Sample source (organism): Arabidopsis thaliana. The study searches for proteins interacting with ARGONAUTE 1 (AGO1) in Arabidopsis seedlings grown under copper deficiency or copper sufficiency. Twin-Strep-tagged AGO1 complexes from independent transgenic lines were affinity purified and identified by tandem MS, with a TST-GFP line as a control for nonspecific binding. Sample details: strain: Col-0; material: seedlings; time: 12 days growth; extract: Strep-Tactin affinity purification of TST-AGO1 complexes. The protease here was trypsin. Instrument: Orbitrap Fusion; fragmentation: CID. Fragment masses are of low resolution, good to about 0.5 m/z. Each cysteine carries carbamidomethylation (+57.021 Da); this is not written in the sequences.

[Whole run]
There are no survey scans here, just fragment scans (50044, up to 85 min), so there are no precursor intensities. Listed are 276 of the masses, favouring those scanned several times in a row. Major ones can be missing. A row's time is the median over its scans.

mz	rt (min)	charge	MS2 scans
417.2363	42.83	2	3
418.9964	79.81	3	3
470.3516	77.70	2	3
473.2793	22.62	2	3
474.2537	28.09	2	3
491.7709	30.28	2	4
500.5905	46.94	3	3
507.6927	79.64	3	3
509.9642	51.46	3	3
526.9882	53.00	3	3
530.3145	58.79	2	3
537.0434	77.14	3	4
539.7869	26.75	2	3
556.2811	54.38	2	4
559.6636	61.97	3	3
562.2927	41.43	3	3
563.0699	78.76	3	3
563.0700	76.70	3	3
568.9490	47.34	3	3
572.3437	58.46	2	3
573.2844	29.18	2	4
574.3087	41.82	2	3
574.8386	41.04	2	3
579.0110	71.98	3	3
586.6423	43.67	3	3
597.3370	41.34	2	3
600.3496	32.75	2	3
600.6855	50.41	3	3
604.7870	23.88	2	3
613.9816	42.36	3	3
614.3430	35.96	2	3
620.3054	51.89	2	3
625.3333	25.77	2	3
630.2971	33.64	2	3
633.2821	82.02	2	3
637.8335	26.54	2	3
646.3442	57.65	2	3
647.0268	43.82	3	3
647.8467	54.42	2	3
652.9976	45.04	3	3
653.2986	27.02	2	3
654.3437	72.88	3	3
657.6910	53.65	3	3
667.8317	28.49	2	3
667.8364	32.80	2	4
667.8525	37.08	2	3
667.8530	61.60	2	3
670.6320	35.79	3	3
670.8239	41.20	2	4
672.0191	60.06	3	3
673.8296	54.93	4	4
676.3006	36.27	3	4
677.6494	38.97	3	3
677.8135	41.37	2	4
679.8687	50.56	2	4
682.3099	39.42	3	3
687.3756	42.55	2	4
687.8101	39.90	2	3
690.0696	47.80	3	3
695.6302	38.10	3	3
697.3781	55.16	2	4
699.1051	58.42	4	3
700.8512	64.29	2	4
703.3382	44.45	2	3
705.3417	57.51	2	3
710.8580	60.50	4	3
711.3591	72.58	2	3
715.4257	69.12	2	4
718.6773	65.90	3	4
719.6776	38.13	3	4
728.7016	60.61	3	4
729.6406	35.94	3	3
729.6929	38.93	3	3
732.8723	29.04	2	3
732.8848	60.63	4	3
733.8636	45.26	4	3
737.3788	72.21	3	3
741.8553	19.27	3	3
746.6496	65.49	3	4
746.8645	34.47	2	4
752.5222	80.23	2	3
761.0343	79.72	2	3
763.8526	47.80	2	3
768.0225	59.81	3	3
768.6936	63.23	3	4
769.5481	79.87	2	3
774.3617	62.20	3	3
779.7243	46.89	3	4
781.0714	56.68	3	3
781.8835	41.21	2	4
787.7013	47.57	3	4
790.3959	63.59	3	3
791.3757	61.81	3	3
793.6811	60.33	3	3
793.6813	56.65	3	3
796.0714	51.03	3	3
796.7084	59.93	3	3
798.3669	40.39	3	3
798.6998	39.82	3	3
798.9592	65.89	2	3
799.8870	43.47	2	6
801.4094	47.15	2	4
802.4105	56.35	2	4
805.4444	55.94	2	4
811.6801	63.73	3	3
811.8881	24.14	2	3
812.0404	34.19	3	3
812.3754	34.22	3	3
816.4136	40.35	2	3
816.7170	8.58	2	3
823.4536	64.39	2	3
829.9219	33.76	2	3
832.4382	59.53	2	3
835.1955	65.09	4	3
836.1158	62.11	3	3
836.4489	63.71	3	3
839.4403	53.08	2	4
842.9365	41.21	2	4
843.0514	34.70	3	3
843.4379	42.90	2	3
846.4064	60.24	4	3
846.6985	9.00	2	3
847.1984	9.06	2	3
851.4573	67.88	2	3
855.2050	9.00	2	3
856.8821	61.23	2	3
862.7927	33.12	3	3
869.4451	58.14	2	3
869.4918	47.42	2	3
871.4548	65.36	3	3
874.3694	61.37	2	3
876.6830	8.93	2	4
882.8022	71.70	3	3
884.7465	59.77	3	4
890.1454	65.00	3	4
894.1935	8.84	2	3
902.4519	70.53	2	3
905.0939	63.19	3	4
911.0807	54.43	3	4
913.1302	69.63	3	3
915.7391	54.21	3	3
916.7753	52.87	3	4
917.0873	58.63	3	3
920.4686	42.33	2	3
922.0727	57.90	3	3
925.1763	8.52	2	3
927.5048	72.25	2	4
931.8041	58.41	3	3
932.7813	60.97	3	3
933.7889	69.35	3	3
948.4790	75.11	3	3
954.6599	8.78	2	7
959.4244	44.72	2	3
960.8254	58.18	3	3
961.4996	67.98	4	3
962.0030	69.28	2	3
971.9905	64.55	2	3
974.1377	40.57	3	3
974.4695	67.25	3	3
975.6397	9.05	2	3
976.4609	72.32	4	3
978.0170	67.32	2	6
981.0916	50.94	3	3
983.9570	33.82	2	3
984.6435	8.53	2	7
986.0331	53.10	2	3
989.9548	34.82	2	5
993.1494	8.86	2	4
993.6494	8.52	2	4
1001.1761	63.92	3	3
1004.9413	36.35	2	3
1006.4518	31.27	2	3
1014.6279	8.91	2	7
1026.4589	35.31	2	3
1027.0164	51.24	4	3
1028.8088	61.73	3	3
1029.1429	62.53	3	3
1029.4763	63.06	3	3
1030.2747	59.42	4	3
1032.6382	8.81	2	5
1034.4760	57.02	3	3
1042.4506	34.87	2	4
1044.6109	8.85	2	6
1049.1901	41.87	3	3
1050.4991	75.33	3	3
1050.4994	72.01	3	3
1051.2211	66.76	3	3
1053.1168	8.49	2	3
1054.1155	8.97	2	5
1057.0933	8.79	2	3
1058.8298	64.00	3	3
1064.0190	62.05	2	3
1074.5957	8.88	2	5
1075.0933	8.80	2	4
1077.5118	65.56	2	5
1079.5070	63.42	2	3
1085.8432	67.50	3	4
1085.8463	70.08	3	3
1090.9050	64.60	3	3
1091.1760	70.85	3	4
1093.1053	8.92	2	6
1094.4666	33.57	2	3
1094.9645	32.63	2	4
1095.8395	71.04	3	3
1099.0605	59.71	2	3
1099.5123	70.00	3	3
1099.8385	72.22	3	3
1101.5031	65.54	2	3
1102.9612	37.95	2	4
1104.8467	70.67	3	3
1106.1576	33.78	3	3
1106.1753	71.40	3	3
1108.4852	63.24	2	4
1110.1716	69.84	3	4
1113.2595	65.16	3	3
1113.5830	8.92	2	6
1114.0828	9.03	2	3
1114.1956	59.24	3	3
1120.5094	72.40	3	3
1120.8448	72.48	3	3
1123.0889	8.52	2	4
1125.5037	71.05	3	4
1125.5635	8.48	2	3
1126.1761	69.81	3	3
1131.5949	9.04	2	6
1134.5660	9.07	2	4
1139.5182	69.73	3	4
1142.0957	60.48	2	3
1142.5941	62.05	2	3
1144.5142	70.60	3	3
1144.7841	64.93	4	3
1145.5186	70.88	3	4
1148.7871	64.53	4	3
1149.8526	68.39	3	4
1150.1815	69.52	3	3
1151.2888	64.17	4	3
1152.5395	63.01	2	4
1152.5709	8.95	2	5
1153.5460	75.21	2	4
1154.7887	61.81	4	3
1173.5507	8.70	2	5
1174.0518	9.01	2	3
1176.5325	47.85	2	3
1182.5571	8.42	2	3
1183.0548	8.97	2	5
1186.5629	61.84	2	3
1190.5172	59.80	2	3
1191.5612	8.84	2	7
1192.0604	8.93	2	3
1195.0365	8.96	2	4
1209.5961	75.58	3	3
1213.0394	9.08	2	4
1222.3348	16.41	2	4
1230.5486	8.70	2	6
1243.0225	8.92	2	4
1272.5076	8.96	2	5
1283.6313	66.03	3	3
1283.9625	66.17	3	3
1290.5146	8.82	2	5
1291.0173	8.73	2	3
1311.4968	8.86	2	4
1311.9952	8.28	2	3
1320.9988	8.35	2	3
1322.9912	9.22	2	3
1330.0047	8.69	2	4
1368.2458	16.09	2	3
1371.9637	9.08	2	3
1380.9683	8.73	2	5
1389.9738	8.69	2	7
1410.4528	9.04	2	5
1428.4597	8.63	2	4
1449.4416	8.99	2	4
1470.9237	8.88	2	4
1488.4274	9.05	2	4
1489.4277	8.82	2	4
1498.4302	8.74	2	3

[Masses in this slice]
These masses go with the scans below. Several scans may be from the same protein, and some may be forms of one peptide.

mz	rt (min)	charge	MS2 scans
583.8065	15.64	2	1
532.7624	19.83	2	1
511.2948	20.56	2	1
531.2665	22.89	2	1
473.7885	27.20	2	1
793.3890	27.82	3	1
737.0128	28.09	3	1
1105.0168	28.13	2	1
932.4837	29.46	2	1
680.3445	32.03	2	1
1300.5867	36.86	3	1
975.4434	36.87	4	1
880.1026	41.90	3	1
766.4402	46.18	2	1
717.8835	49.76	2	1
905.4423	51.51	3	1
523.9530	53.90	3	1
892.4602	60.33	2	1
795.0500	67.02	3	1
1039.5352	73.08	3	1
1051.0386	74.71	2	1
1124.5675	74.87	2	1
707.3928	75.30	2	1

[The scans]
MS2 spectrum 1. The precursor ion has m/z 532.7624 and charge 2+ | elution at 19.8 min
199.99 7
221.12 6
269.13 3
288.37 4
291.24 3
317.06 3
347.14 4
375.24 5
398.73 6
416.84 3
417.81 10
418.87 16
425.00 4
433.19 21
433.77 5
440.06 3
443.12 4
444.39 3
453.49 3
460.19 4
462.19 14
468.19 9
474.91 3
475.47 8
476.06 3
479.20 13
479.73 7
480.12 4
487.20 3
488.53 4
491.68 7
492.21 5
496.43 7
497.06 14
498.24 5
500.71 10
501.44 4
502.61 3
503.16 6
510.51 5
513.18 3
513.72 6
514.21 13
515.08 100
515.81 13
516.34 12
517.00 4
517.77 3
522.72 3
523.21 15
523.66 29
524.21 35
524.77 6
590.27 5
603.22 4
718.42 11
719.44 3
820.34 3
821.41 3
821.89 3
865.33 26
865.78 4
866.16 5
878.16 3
Annotation: y3 375.24, y4 462.19, y5 590.27, y6 718.42, y7 865.33, y7^2+ 433.19, y8^2+ 497.06, b2 199.99, b3 347.14, b5 603.22, prec-H2O^2+ 523.66, y6 iso1 719.44
Candidate: AQM(ox)QQSSLR (near certain)

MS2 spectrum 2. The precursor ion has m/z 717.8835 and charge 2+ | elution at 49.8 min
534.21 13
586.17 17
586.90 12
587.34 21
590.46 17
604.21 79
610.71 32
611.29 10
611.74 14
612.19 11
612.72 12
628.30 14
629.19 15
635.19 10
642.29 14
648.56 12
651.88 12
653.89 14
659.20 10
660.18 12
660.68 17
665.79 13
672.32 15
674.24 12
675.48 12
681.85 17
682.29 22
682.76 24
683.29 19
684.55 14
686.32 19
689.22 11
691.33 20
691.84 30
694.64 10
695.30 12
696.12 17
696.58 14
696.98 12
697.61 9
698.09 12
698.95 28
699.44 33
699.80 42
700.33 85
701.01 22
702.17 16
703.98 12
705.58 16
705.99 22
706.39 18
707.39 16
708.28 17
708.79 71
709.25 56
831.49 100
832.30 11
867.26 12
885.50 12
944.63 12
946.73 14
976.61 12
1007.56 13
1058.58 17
Annotation: -
Candidate: unassigned

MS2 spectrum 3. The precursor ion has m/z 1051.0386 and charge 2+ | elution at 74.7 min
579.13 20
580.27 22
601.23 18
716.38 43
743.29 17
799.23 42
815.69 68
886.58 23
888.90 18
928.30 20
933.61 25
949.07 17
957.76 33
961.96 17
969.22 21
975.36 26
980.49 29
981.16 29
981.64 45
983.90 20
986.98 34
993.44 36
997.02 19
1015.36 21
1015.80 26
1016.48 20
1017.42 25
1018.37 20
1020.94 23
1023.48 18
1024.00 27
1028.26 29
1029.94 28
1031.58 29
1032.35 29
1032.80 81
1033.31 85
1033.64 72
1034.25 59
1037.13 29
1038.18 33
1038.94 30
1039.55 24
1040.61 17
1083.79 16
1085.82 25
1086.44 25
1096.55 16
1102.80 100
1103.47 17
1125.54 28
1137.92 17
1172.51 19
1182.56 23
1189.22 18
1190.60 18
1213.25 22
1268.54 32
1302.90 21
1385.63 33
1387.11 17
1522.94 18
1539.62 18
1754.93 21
Annotation: y6 716.38, y7 815.69, y8 928.30, y9 1015.80, y10 1102.80, y12 1302.90, b8 799.23, b9 886.58, b11 1086.44, b14 1385.63, b17 1754.93, b13-H2O 1268.54
Candidate: (pyro)-QSDPSSLTSLSSIVQQLEAK (very likely)

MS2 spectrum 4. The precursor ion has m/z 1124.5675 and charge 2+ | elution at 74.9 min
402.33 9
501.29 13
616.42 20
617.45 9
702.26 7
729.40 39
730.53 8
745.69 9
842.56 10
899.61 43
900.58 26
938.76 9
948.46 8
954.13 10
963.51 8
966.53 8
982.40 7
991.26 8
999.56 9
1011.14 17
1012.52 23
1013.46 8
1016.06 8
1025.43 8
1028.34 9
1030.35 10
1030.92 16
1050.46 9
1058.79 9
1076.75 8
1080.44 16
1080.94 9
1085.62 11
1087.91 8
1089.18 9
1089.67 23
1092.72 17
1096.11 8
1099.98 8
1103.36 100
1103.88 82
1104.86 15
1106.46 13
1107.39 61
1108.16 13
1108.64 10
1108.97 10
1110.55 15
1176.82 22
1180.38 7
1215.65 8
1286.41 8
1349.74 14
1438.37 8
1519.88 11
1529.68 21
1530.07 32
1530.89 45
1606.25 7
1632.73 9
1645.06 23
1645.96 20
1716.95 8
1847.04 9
Annotation: y3 402.33, y4 501.29, y5 616.42, y6 729.40, y7 842.56, y8 899.61, y9 1012.52, y13 1530.07, y14 1645.06, y17^2+ 966.53, y18^2+ 1030.92, b9 963.51, b12 1349.74, b14 1519.88, b15 1632.73, b17 1847.04, b7-NH3 702.26, b10-NH3 1106.46, y5 iso1 617.45, y6 iso1 730.53, y8 iso1 900.58, y9 iso1 1013.46, y14 iso1 1645.96
Candidate: STQSEADPFCLLGLLDVLNR (near certain)

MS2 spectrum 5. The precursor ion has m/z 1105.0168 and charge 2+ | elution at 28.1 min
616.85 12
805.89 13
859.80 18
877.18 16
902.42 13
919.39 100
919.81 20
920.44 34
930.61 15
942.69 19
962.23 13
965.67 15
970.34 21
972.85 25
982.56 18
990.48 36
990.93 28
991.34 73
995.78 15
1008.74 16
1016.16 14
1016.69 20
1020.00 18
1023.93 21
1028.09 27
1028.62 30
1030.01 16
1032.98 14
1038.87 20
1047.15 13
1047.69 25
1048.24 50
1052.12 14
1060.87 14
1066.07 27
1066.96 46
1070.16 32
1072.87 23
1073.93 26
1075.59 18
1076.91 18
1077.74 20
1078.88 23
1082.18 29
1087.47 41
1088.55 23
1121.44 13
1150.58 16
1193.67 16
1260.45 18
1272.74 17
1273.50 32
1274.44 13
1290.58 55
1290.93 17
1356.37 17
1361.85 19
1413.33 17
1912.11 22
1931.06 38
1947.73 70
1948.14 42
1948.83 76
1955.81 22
Annotation: y10 919.39, y12 1121.44, y20 1955.81, b10 1088.55, b12 1290.58, b20 1947.73, y10-NH3 902.42
Candidate: RPAVASNTYQSDATQAGGGDSR (very likely)

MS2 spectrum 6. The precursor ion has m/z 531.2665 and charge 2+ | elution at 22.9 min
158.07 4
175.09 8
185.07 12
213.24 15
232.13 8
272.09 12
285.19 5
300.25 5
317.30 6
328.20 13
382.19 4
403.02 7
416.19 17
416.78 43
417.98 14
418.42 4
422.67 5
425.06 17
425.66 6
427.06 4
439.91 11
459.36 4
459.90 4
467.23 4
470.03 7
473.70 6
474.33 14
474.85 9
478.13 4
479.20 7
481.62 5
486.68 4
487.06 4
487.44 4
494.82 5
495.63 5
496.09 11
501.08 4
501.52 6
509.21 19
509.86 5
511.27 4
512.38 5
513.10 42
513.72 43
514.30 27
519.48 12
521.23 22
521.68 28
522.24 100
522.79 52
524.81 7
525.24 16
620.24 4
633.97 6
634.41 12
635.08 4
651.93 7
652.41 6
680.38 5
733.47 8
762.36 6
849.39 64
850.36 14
Annotation: y1 175.09, y2 232.13, y4 418.42, y6 634.41, y7 762.36, y8 849.39, b2 213.24, b3 300.25, y1-NH3 158.07, b5-H2O 511.27, b5-NH3 512.38, a2 185.07, a3 272.09, prec-H2O^2+ 522.24, y8 iso1 850.36
Candidate: VLSQTDGEGR (near certain)

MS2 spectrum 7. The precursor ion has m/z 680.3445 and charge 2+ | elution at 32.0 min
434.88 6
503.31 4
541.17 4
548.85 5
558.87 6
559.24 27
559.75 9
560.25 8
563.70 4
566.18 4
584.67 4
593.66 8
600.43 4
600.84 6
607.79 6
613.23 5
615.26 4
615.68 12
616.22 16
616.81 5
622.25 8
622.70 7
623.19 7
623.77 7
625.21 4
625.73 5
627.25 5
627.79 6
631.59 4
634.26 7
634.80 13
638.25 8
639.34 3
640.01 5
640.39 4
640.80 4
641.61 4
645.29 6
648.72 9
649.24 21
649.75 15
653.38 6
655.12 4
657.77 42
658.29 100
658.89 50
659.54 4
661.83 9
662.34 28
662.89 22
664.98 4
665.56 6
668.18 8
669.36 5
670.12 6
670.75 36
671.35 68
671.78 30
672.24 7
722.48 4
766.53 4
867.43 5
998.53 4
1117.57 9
Annotation: y5 638.25, y6 766.53, y7 867.43, y9 1117.57, y9^2+ 559.24, b6 722.48, b8 998.53, prec-H2O^2+ 671.35, y5 iso1 639.34
Candidate: IESYTKFENTK (near certain)

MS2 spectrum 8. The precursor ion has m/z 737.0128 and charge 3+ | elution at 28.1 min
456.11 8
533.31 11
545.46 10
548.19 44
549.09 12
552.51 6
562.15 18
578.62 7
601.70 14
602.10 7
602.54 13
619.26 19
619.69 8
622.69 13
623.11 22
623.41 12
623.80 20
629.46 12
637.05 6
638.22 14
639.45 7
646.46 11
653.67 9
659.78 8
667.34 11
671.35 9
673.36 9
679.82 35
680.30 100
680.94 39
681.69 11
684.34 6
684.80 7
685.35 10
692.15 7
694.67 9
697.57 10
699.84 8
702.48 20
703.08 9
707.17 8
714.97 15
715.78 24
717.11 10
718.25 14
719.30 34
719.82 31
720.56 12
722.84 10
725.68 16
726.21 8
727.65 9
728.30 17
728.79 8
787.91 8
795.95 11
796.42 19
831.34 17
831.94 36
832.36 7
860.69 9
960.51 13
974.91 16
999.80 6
Annotation: y6 548.19, y7 619.26, b9 960.51, b15^2+ 795.95, b16^2+ or y9-NH3 831.34, y6 iso1 549.09
Candidate: RPAVASNTYQSDATQAGGGDSR (very likely)

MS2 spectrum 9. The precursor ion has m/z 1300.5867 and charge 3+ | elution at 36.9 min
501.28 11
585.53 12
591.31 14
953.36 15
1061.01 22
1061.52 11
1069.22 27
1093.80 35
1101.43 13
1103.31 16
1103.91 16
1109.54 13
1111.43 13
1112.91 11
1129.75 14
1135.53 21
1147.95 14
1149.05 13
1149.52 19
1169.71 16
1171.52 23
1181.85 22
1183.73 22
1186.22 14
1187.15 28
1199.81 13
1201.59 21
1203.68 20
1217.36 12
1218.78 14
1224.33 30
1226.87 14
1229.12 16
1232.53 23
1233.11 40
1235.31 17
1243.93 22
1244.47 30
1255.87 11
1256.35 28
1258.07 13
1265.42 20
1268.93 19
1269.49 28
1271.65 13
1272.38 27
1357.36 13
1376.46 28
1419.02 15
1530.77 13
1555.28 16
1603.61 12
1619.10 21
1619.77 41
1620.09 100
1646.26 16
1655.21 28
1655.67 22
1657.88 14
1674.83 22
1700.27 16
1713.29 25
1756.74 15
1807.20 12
Annotation: y4 501.28, y10 1061.52, y15 1530.77, y17 1674.83, y19^2+ 953.36, y25^2+ 1268.93, y28^2+ 1419.02, y32^2+ 1619.10, y33^2+ 1655.21, b6 591.31, b12 1149.52, b22^2+ 1112.91, b28^2+ 1376.46
Candidate: VSTTSDAPTSDSVDTSIDKSTEGSSHASSEISGSSPQEK isolated at M+1 (long shot)

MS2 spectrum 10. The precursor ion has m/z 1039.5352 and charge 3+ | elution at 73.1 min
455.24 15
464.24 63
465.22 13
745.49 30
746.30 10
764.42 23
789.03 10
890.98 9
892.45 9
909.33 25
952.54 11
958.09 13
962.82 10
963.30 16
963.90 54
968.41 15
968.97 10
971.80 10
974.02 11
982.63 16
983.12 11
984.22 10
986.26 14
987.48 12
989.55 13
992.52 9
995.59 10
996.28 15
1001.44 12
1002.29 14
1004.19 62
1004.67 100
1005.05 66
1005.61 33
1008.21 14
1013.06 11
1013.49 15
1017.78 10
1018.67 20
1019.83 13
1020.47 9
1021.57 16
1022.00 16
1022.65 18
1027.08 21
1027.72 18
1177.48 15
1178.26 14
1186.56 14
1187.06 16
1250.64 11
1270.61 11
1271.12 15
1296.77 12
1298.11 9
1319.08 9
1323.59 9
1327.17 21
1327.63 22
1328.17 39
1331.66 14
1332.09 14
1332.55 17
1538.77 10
Annotation: y4 464.24, y7 745.49, y11 1250.64, y23^2+ 1331.66, b5 455.24, b8 764.42, b10 1020.47, b14 1538.77, b21^2+ 1187.06, b23^2+ 1270.61, b24^2+ 1327.63, y9-H2O 989.55, y8 or b9 892.45, y20^2+ or b21-H2O^2+ 1177.48, y4 iso1 465.22, y7 iso1 746.30
Candidate: QGLGVPLVQQNQEFSIQNEDFPALPGYK (very likely)

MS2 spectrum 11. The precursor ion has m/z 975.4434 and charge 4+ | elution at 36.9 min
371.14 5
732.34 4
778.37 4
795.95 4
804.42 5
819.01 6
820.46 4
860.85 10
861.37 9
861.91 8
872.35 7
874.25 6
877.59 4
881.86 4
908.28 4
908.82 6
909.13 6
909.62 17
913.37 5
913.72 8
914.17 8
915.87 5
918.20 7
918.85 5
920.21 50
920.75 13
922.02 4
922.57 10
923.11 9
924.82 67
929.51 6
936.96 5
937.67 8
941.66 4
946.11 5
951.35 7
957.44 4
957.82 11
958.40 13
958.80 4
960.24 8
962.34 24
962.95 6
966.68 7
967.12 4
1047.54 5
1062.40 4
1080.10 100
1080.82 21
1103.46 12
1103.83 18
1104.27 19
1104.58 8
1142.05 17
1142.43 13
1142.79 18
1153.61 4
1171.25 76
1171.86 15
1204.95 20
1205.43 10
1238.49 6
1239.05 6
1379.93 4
Annotation: y7 732.34, y32^3+ 1080.10, y35^3+ 1171.25, y36^3+ 1204.95, b11 1062.40, b10-H2O 929.51, y33^3+ or b22-H2O^2+ 1103.83
Candidate: VSTTSDAPTSDSVDTSIDKSTEGSSHASSEISGSSPQEK (very likely)

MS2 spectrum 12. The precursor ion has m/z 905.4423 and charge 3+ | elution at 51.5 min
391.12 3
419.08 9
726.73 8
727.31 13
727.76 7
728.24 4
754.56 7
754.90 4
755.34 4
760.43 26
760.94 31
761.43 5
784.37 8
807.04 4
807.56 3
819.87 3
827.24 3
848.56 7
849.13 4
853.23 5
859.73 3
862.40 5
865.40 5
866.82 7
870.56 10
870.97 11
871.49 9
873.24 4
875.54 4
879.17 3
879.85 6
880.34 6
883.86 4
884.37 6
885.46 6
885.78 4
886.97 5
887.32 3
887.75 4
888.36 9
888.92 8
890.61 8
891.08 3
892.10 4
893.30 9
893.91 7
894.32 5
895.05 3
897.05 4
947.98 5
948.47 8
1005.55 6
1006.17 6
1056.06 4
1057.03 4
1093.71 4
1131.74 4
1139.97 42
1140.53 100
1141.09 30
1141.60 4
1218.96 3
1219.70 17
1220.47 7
Annotation: y14^2+ 727.31, y19^2+ 948.47, b17^2+ 870.97, b22-H2O^2+ 1140.53
Candidate: NSQDTWSQGGSLPSPTPNQITTPTAK isolated at M+1 (toss-up) / QFNSRQSSSACYIHGFASPLTVEK (long shot)
More than one peptide fits the precursor and some of the fragments.

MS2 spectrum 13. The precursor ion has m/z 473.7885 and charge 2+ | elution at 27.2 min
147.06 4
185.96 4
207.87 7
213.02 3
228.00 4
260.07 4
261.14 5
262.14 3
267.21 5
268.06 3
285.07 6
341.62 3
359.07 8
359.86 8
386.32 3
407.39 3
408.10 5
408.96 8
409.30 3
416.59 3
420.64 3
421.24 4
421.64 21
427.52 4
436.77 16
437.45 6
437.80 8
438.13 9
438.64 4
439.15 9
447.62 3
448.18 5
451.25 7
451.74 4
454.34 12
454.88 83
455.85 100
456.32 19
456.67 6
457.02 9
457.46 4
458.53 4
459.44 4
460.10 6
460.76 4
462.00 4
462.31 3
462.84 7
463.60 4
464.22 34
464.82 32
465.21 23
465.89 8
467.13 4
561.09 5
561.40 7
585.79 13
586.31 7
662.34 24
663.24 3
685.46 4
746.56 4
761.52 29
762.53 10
Annotation: y5 561.40, y6 662.34, y7 761.52, b4 386.32, b6 586.31, b7 685.46, b3-H2O 267.21, b5-NH3 or y4-H2O 456.32, prec-H2O^2+ 464.82, y6 iso1 663.24, y7 iso1 762.53
Candidate: GKVTSLVSR (near certain)

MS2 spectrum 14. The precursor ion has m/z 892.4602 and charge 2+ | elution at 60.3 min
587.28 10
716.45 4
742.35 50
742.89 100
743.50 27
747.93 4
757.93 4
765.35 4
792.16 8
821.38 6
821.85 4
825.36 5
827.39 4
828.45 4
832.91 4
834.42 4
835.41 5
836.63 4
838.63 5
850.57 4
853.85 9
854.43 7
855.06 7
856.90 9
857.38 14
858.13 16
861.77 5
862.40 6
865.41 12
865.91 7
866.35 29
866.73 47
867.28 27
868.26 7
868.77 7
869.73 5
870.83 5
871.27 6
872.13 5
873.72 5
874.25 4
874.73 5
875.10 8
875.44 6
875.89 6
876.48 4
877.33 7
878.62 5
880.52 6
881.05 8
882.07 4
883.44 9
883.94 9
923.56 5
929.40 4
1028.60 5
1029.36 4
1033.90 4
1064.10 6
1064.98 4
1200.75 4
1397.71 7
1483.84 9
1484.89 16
Annotation: y6 587.28, y10 1028.60, y15 1483.84, y15^2+ 742.35, y16^2+ 792.16, y9-H2O 923.56, b9-H2O 825.36, prec-H2O^2+ 883.44
Candidate: NSVPGMGISQLLGNSGPR (very likely)

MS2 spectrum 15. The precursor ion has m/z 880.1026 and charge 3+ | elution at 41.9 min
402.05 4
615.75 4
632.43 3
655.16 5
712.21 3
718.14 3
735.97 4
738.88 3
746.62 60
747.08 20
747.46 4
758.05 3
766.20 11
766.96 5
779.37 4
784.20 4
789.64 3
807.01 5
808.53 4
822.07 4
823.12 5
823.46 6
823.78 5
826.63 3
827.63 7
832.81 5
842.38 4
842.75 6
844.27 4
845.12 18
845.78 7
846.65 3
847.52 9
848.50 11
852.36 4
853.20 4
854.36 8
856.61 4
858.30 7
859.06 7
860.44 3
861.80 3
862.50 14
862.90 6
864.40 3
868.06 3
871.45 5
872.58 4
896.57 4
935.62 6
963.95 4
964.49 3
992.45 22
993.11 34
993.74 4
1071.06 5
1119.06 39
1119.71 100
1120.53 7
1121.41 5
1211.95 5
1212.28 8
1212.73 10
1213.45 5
Annotation: y14^2+ 779.37, y17^2+ 935.62, y18^2+ 963.95, y19^2+ 992.45, y22^2+ 1119.06, y22^3+ 746.62, y24^2+ 1212.28, b4 402.05, b7 655.16, b8 712.21, y25-H2O^3+ 845.12, b10-H2O 848.50
Candidate: SQGEPGVGGPTNPTESFNRNTGPIPK (very likely)

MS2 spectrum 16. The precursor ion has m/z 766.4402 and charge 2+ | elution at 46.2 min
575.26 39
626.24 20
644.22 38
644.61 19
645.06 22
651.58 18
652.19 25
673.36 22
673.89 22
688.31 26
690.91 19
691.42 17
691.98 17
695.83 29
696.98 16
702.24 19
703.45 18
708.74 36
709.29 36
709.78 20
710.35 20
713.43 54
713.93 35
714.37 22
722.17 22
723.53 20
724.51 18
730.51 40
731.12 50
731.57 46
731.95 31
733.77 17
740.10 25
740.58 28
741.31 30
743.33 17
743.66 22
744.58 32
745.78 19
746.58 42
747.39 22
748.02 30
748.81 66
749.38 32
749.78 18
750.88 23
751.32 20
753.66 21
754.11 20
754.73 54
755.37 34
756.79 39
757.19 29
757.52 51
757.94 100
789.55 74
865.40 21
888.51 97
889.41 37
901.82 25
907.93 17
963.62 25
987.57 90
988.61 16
Annotation: y5 575.26, y6 688.31, y7 789.55, y8 888.51, y9 987.57, b6 644.22, b7 743.33, b6-H2O 626.24, prec-H2O^2+ 757.52, y8 iso1 889.41, y9 iso1 988.61
Candidate: SVTEKVVTLTEIGR (very likely)

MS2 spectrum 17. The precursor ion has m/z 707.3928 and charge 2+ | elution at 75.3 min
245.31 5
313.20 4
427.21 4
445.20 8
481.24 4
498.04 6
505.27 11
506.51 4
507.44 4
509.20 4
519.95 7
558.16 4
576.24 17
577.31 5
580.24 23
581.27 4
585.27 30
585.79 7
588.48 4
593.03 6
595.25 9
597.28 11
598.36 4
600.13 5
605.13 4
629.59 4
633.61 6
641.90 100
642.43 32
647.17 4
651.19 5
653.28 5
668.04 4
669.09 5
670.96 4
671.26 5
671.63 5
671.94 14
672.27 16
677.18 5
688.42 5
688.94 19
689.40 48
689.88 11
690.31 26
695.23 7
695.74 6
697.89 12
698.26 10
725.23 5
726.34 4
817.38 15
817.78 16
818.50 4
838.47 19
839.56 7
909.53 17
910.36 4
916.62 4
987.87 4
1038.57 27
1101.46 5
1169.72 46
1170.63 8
Annotation: y2 245.31, y4 505.27, y5 576.24, y6 689.40, y7 817.38, y8 916.62, y10 1101.46, b4 313.20, b5 427.21, b7 597.28, b9 838.47, b10 909.53, b11 1038.57, b12 1169.72, b6-NH3 481.24, b7-NH3 580.24, prec-H2O^2+ 698.26, y5 iso1 577.31, b7-NH3 iso1 581.27, b7 iso1 598.36, b9 iso1 839.56, b10 iso1 910.36, b12 iso1 1170.63
Candidate: GAALNAVQIAEMLL (near certain)

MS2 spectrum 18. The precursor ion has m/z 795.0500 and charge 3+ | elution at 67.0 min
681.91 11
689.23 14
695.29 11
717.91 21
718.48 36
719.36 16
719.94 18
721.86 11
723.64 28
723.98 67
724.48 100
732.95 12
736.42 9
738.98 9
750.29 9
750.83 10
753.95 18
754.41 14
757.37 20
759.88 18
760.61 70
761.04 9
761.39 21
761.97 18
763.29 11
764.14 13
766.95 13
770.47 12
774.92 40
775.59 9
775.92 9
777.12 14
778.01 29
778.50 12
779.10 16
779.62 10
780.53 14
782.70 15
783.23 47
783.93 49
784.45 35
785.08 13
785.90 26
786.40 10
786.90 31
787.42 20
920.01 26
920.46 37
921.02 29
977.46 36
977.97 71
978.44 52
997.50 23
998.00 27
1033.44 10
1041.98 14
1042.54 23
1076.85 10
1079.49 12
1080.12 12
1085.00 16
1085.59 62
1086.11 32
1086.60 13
Annotation: y16^2+ 920.01, y17^2+ 977.97, y19^2+ 1085.00, b10 1033.44, b14^2+ 754.41
Candidate: DVSQDGNFGLDIFVCGDQIRK (very likely)

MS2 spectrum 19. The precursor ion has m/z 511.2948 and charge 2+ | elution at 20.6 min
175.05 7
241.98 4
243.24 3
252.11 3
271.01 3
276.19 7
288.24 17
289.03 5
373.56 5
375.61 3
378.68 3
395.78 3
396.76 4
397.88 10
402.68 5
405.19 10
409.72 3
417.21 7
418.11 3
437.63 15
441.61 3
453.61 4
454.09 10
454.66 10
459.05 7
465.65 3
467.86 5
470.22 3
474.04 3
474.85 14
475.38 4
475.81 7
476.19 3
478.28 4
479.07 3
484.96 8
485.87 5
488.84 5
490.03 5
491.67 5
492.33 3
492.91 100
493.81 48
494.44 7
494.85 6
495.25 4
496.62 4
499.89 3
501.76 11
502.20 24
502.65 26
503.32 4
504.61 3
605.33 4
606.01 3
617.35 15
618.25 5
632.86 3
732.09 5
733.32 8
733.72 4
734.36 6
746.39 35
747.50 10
Annotation: y1 175.05, y3 417.21, y5 617.35, y6 746.39, y7^2+ 437.63, b2 276.19, b3 405.19, b5 605.33, b6 733.32, prec-H2O^2+ 502.20, y3 iso1 418.11, y5 iso1 618.25, y6 iso1 747.50
Candidate: FKESIKNR (near certain)

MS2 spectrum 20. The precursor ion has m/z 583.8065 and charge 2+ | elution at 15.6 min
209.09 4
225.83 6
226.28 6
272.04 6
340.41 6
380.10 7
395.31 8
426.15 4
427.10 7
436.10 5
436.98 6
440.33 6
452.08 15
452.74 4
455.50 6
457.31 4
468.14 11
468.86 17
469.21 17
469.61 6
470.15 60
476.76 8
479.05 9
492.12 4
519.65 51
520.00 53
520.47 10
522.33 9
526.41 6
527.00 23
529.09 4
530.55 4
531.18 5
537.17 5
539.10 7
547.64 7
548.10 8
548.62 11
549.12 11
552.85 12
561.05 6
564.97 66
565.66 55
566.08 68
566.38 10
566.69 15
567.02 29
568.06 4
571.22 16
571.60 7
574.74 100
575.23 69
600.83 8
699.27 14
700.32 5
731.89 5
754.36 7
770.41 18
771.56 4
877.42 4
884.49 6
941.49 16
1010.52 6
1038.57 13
Annotation: y2 272.04, y4 457.31, y6 571.22, y7 699.27, y8 770.41, y9 884.49, y10 941.49, y11 1038.57, y11^2+ 520.00, b2 226.28, b5 468.14, b2-NH3 209.09, b4-NH3 380.10, b10-H2O 877.42, prec-H2O^2+ 574.74, y7 iso1 700.32, y8 iso1 771.56
Candidate: KPGNAQGGGQPR (near certain)

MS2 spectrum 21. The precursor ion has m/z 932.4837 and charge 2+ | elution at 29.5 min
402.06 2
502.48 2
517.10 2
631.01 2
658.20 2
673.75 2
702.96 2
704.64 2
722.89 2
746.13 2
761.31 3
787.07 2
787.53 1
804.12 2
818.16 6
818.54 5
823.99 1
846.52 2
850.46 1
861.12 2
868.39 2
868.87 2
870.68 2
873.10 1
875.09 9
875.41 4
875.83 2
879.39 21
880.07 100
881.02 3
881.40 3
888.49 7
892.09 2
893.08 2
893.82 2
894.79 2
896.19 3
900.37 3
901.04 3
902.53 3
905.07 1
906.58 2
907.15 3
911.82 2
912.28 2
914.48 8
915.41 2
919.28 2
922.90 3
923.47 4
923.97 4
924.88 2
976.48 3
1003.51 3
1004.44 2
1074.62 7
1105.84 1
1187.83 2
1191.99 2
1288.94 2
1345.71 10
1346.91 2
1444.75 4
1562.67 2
Annotation: y7 888.49, y8 1003.51, y9 1074.62, y12 1345.71, y13 1444.75, y13^2+ 722.89, y14^2+ 787.07, b9 976.48, prec-H2O^2+ 923.47, y8 iso1 1004.44
Candidate: KYQVGTIADEEQAKQR (near certain)

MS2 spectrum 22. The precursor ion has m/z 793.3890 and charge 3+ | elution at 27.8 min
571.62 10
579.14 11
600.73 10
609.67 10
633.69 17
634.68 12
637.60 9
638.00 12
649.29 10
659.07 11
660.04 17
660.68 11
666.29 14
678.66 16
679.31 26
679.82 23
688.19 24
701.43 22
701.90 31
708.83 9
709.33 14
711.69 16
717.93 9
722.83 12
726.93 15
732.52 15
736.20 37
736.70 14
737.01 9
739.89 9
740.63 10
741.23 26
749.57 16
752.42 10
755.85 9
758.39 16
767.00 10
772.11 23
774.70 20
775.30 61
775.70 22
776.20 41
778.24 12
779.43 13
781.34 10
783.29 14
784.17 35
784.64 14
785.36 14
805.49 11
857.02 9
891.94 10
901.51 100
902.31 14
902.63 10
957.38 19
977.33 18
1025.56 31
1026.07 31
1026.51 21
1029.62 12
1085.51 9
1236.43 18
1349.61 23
Annotation: y8 901.51, y9 1029.62, y13^2+ 701.43, y19^2+ 1025.56, b7 805.49, b9 977.33, b12 1236.43, b13 1349.61, y8 iso1 902.31
Candidate: RGDPYSEGDSTALKPHSNPPPR (very likely)

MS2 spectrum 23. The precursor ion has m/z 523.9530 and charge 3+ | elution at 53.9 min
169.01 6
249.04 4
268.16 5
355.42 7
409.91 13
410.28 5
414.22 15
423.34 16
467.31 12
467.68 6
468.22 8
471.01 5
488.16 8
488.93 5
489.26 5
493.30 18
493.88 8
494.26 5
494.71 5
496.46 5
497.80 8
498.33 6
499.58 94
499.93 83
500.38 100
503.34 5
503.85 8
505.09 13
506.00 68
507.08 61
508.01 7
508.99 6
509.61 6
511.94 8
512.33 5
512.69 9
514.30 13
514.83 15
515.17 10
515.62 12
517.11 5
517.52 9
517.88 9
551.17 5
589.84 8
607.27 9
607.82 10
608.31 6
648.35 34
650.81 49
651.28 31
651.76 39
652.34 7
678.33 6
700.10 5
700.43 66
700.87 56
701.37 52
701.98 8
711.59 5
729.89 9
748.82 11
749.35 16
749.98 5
Annotation: -
Candidate: not identified

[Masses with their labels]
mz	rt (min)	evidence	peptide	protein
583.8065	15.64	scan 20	KPGNAQGGGQPR	EIF4G
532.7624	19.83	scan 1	AQM(ox)QQSSLR	EIF4G
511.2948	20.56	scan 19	FKESIKNR	ACO4
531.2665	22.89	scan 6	VLSQTDGEGR	ACO4
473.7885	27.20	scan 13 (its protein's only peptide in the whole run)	GKVTSLVSR	RH39 (rests on one peptide)
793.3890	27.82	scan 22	RGDPYSEGDSTALKPHSNPPPR	EIF4G
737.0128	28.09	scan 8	RPAVASNTYQSDATQAGGGDSR	EIF4G
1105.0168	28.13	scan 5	RPAVASNTYQSDATQAGGGDSR	EIF4G
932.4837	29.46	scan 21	KYQVGTIADEEQAKQR	EIF4G
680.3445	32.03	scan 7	IESYTKFENTK	OST1A
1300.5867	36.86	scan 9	VSTTSDAPTSDSVDTSIDKSTEGSSHASSEISGSSPQEK isolated at M+1 (only a guess)	EIF4G, if the peptide is right
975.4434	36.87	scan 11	VSTTSDAPTSDSVDTSIDKSTEGSSHASSEISGSSPQEK	EIF4G
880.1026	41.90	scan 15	SQGEPGVGGPTNPTESFNRNTGPIPK	a variant or close relative of EIF4G
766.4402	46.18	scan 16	SVTEKVVTLTEIGR	EIF4G
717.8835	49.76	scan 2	unlabelled	-
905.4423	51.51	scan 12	NSQDTWSQGGSLPSPTPNQITTPTAK isolated at M+1 (only a guess)	NERD, if the peptide is right
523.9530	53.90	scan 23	unlabelled	-
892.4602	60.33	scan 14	NSVPGMGISQLLGNSGPR	VIP2
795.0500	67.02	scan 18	DVSQDGNFGLDIFVCGDQIRK	aspartate-semialdehyde dehydrogenase (Q9LQU9)
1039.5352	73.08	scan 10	QGLGVPLVQQNQEFSIQNEDFPALPGYK	VIP2
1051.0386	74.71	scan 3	(pyro)-QSDPSSLTSLSSIVQQLEAK	SWIB complex BAF60b domain-containing protein (Q93YR5)
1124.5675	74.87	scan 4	STQSEADPFCLLGLLDVLNR	VIP2
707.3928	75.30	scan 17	GAALNAVQIAEMLL	aspartate-semialdehyde dehydrogenase (Q9LQU9)

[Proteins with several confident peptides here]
- Scans 1, 5, 8, 11, 15, 16, 20, 21 and 22: 8 peptides of Eukaryotic translation initiation factor 4G (EIF4G, Q76E23) or of its close relatives. Scan 9 may belong here too.
- Scans 4, 10 and 14: 3 peptides of Probable NOT transcription complex subunit VIP2 (VIP2, Q9FPW4). These scans cover residues 151-168, 296-323 and 437-456 of its 614 residues.
- Scans 6 and 19: 2 peptides of 1-aminocyclopropane-1-carboxylate oxidase 4 (ACO4, Q06588). These scans cover residues 65-72 and 236-245 of its 323 residues.
- Scans 17 and 18: 2 peptides of aspartate-semialdehyde dehydrogenase (Q9LQU9). These scans cover residues 696-730 of its 730 residues.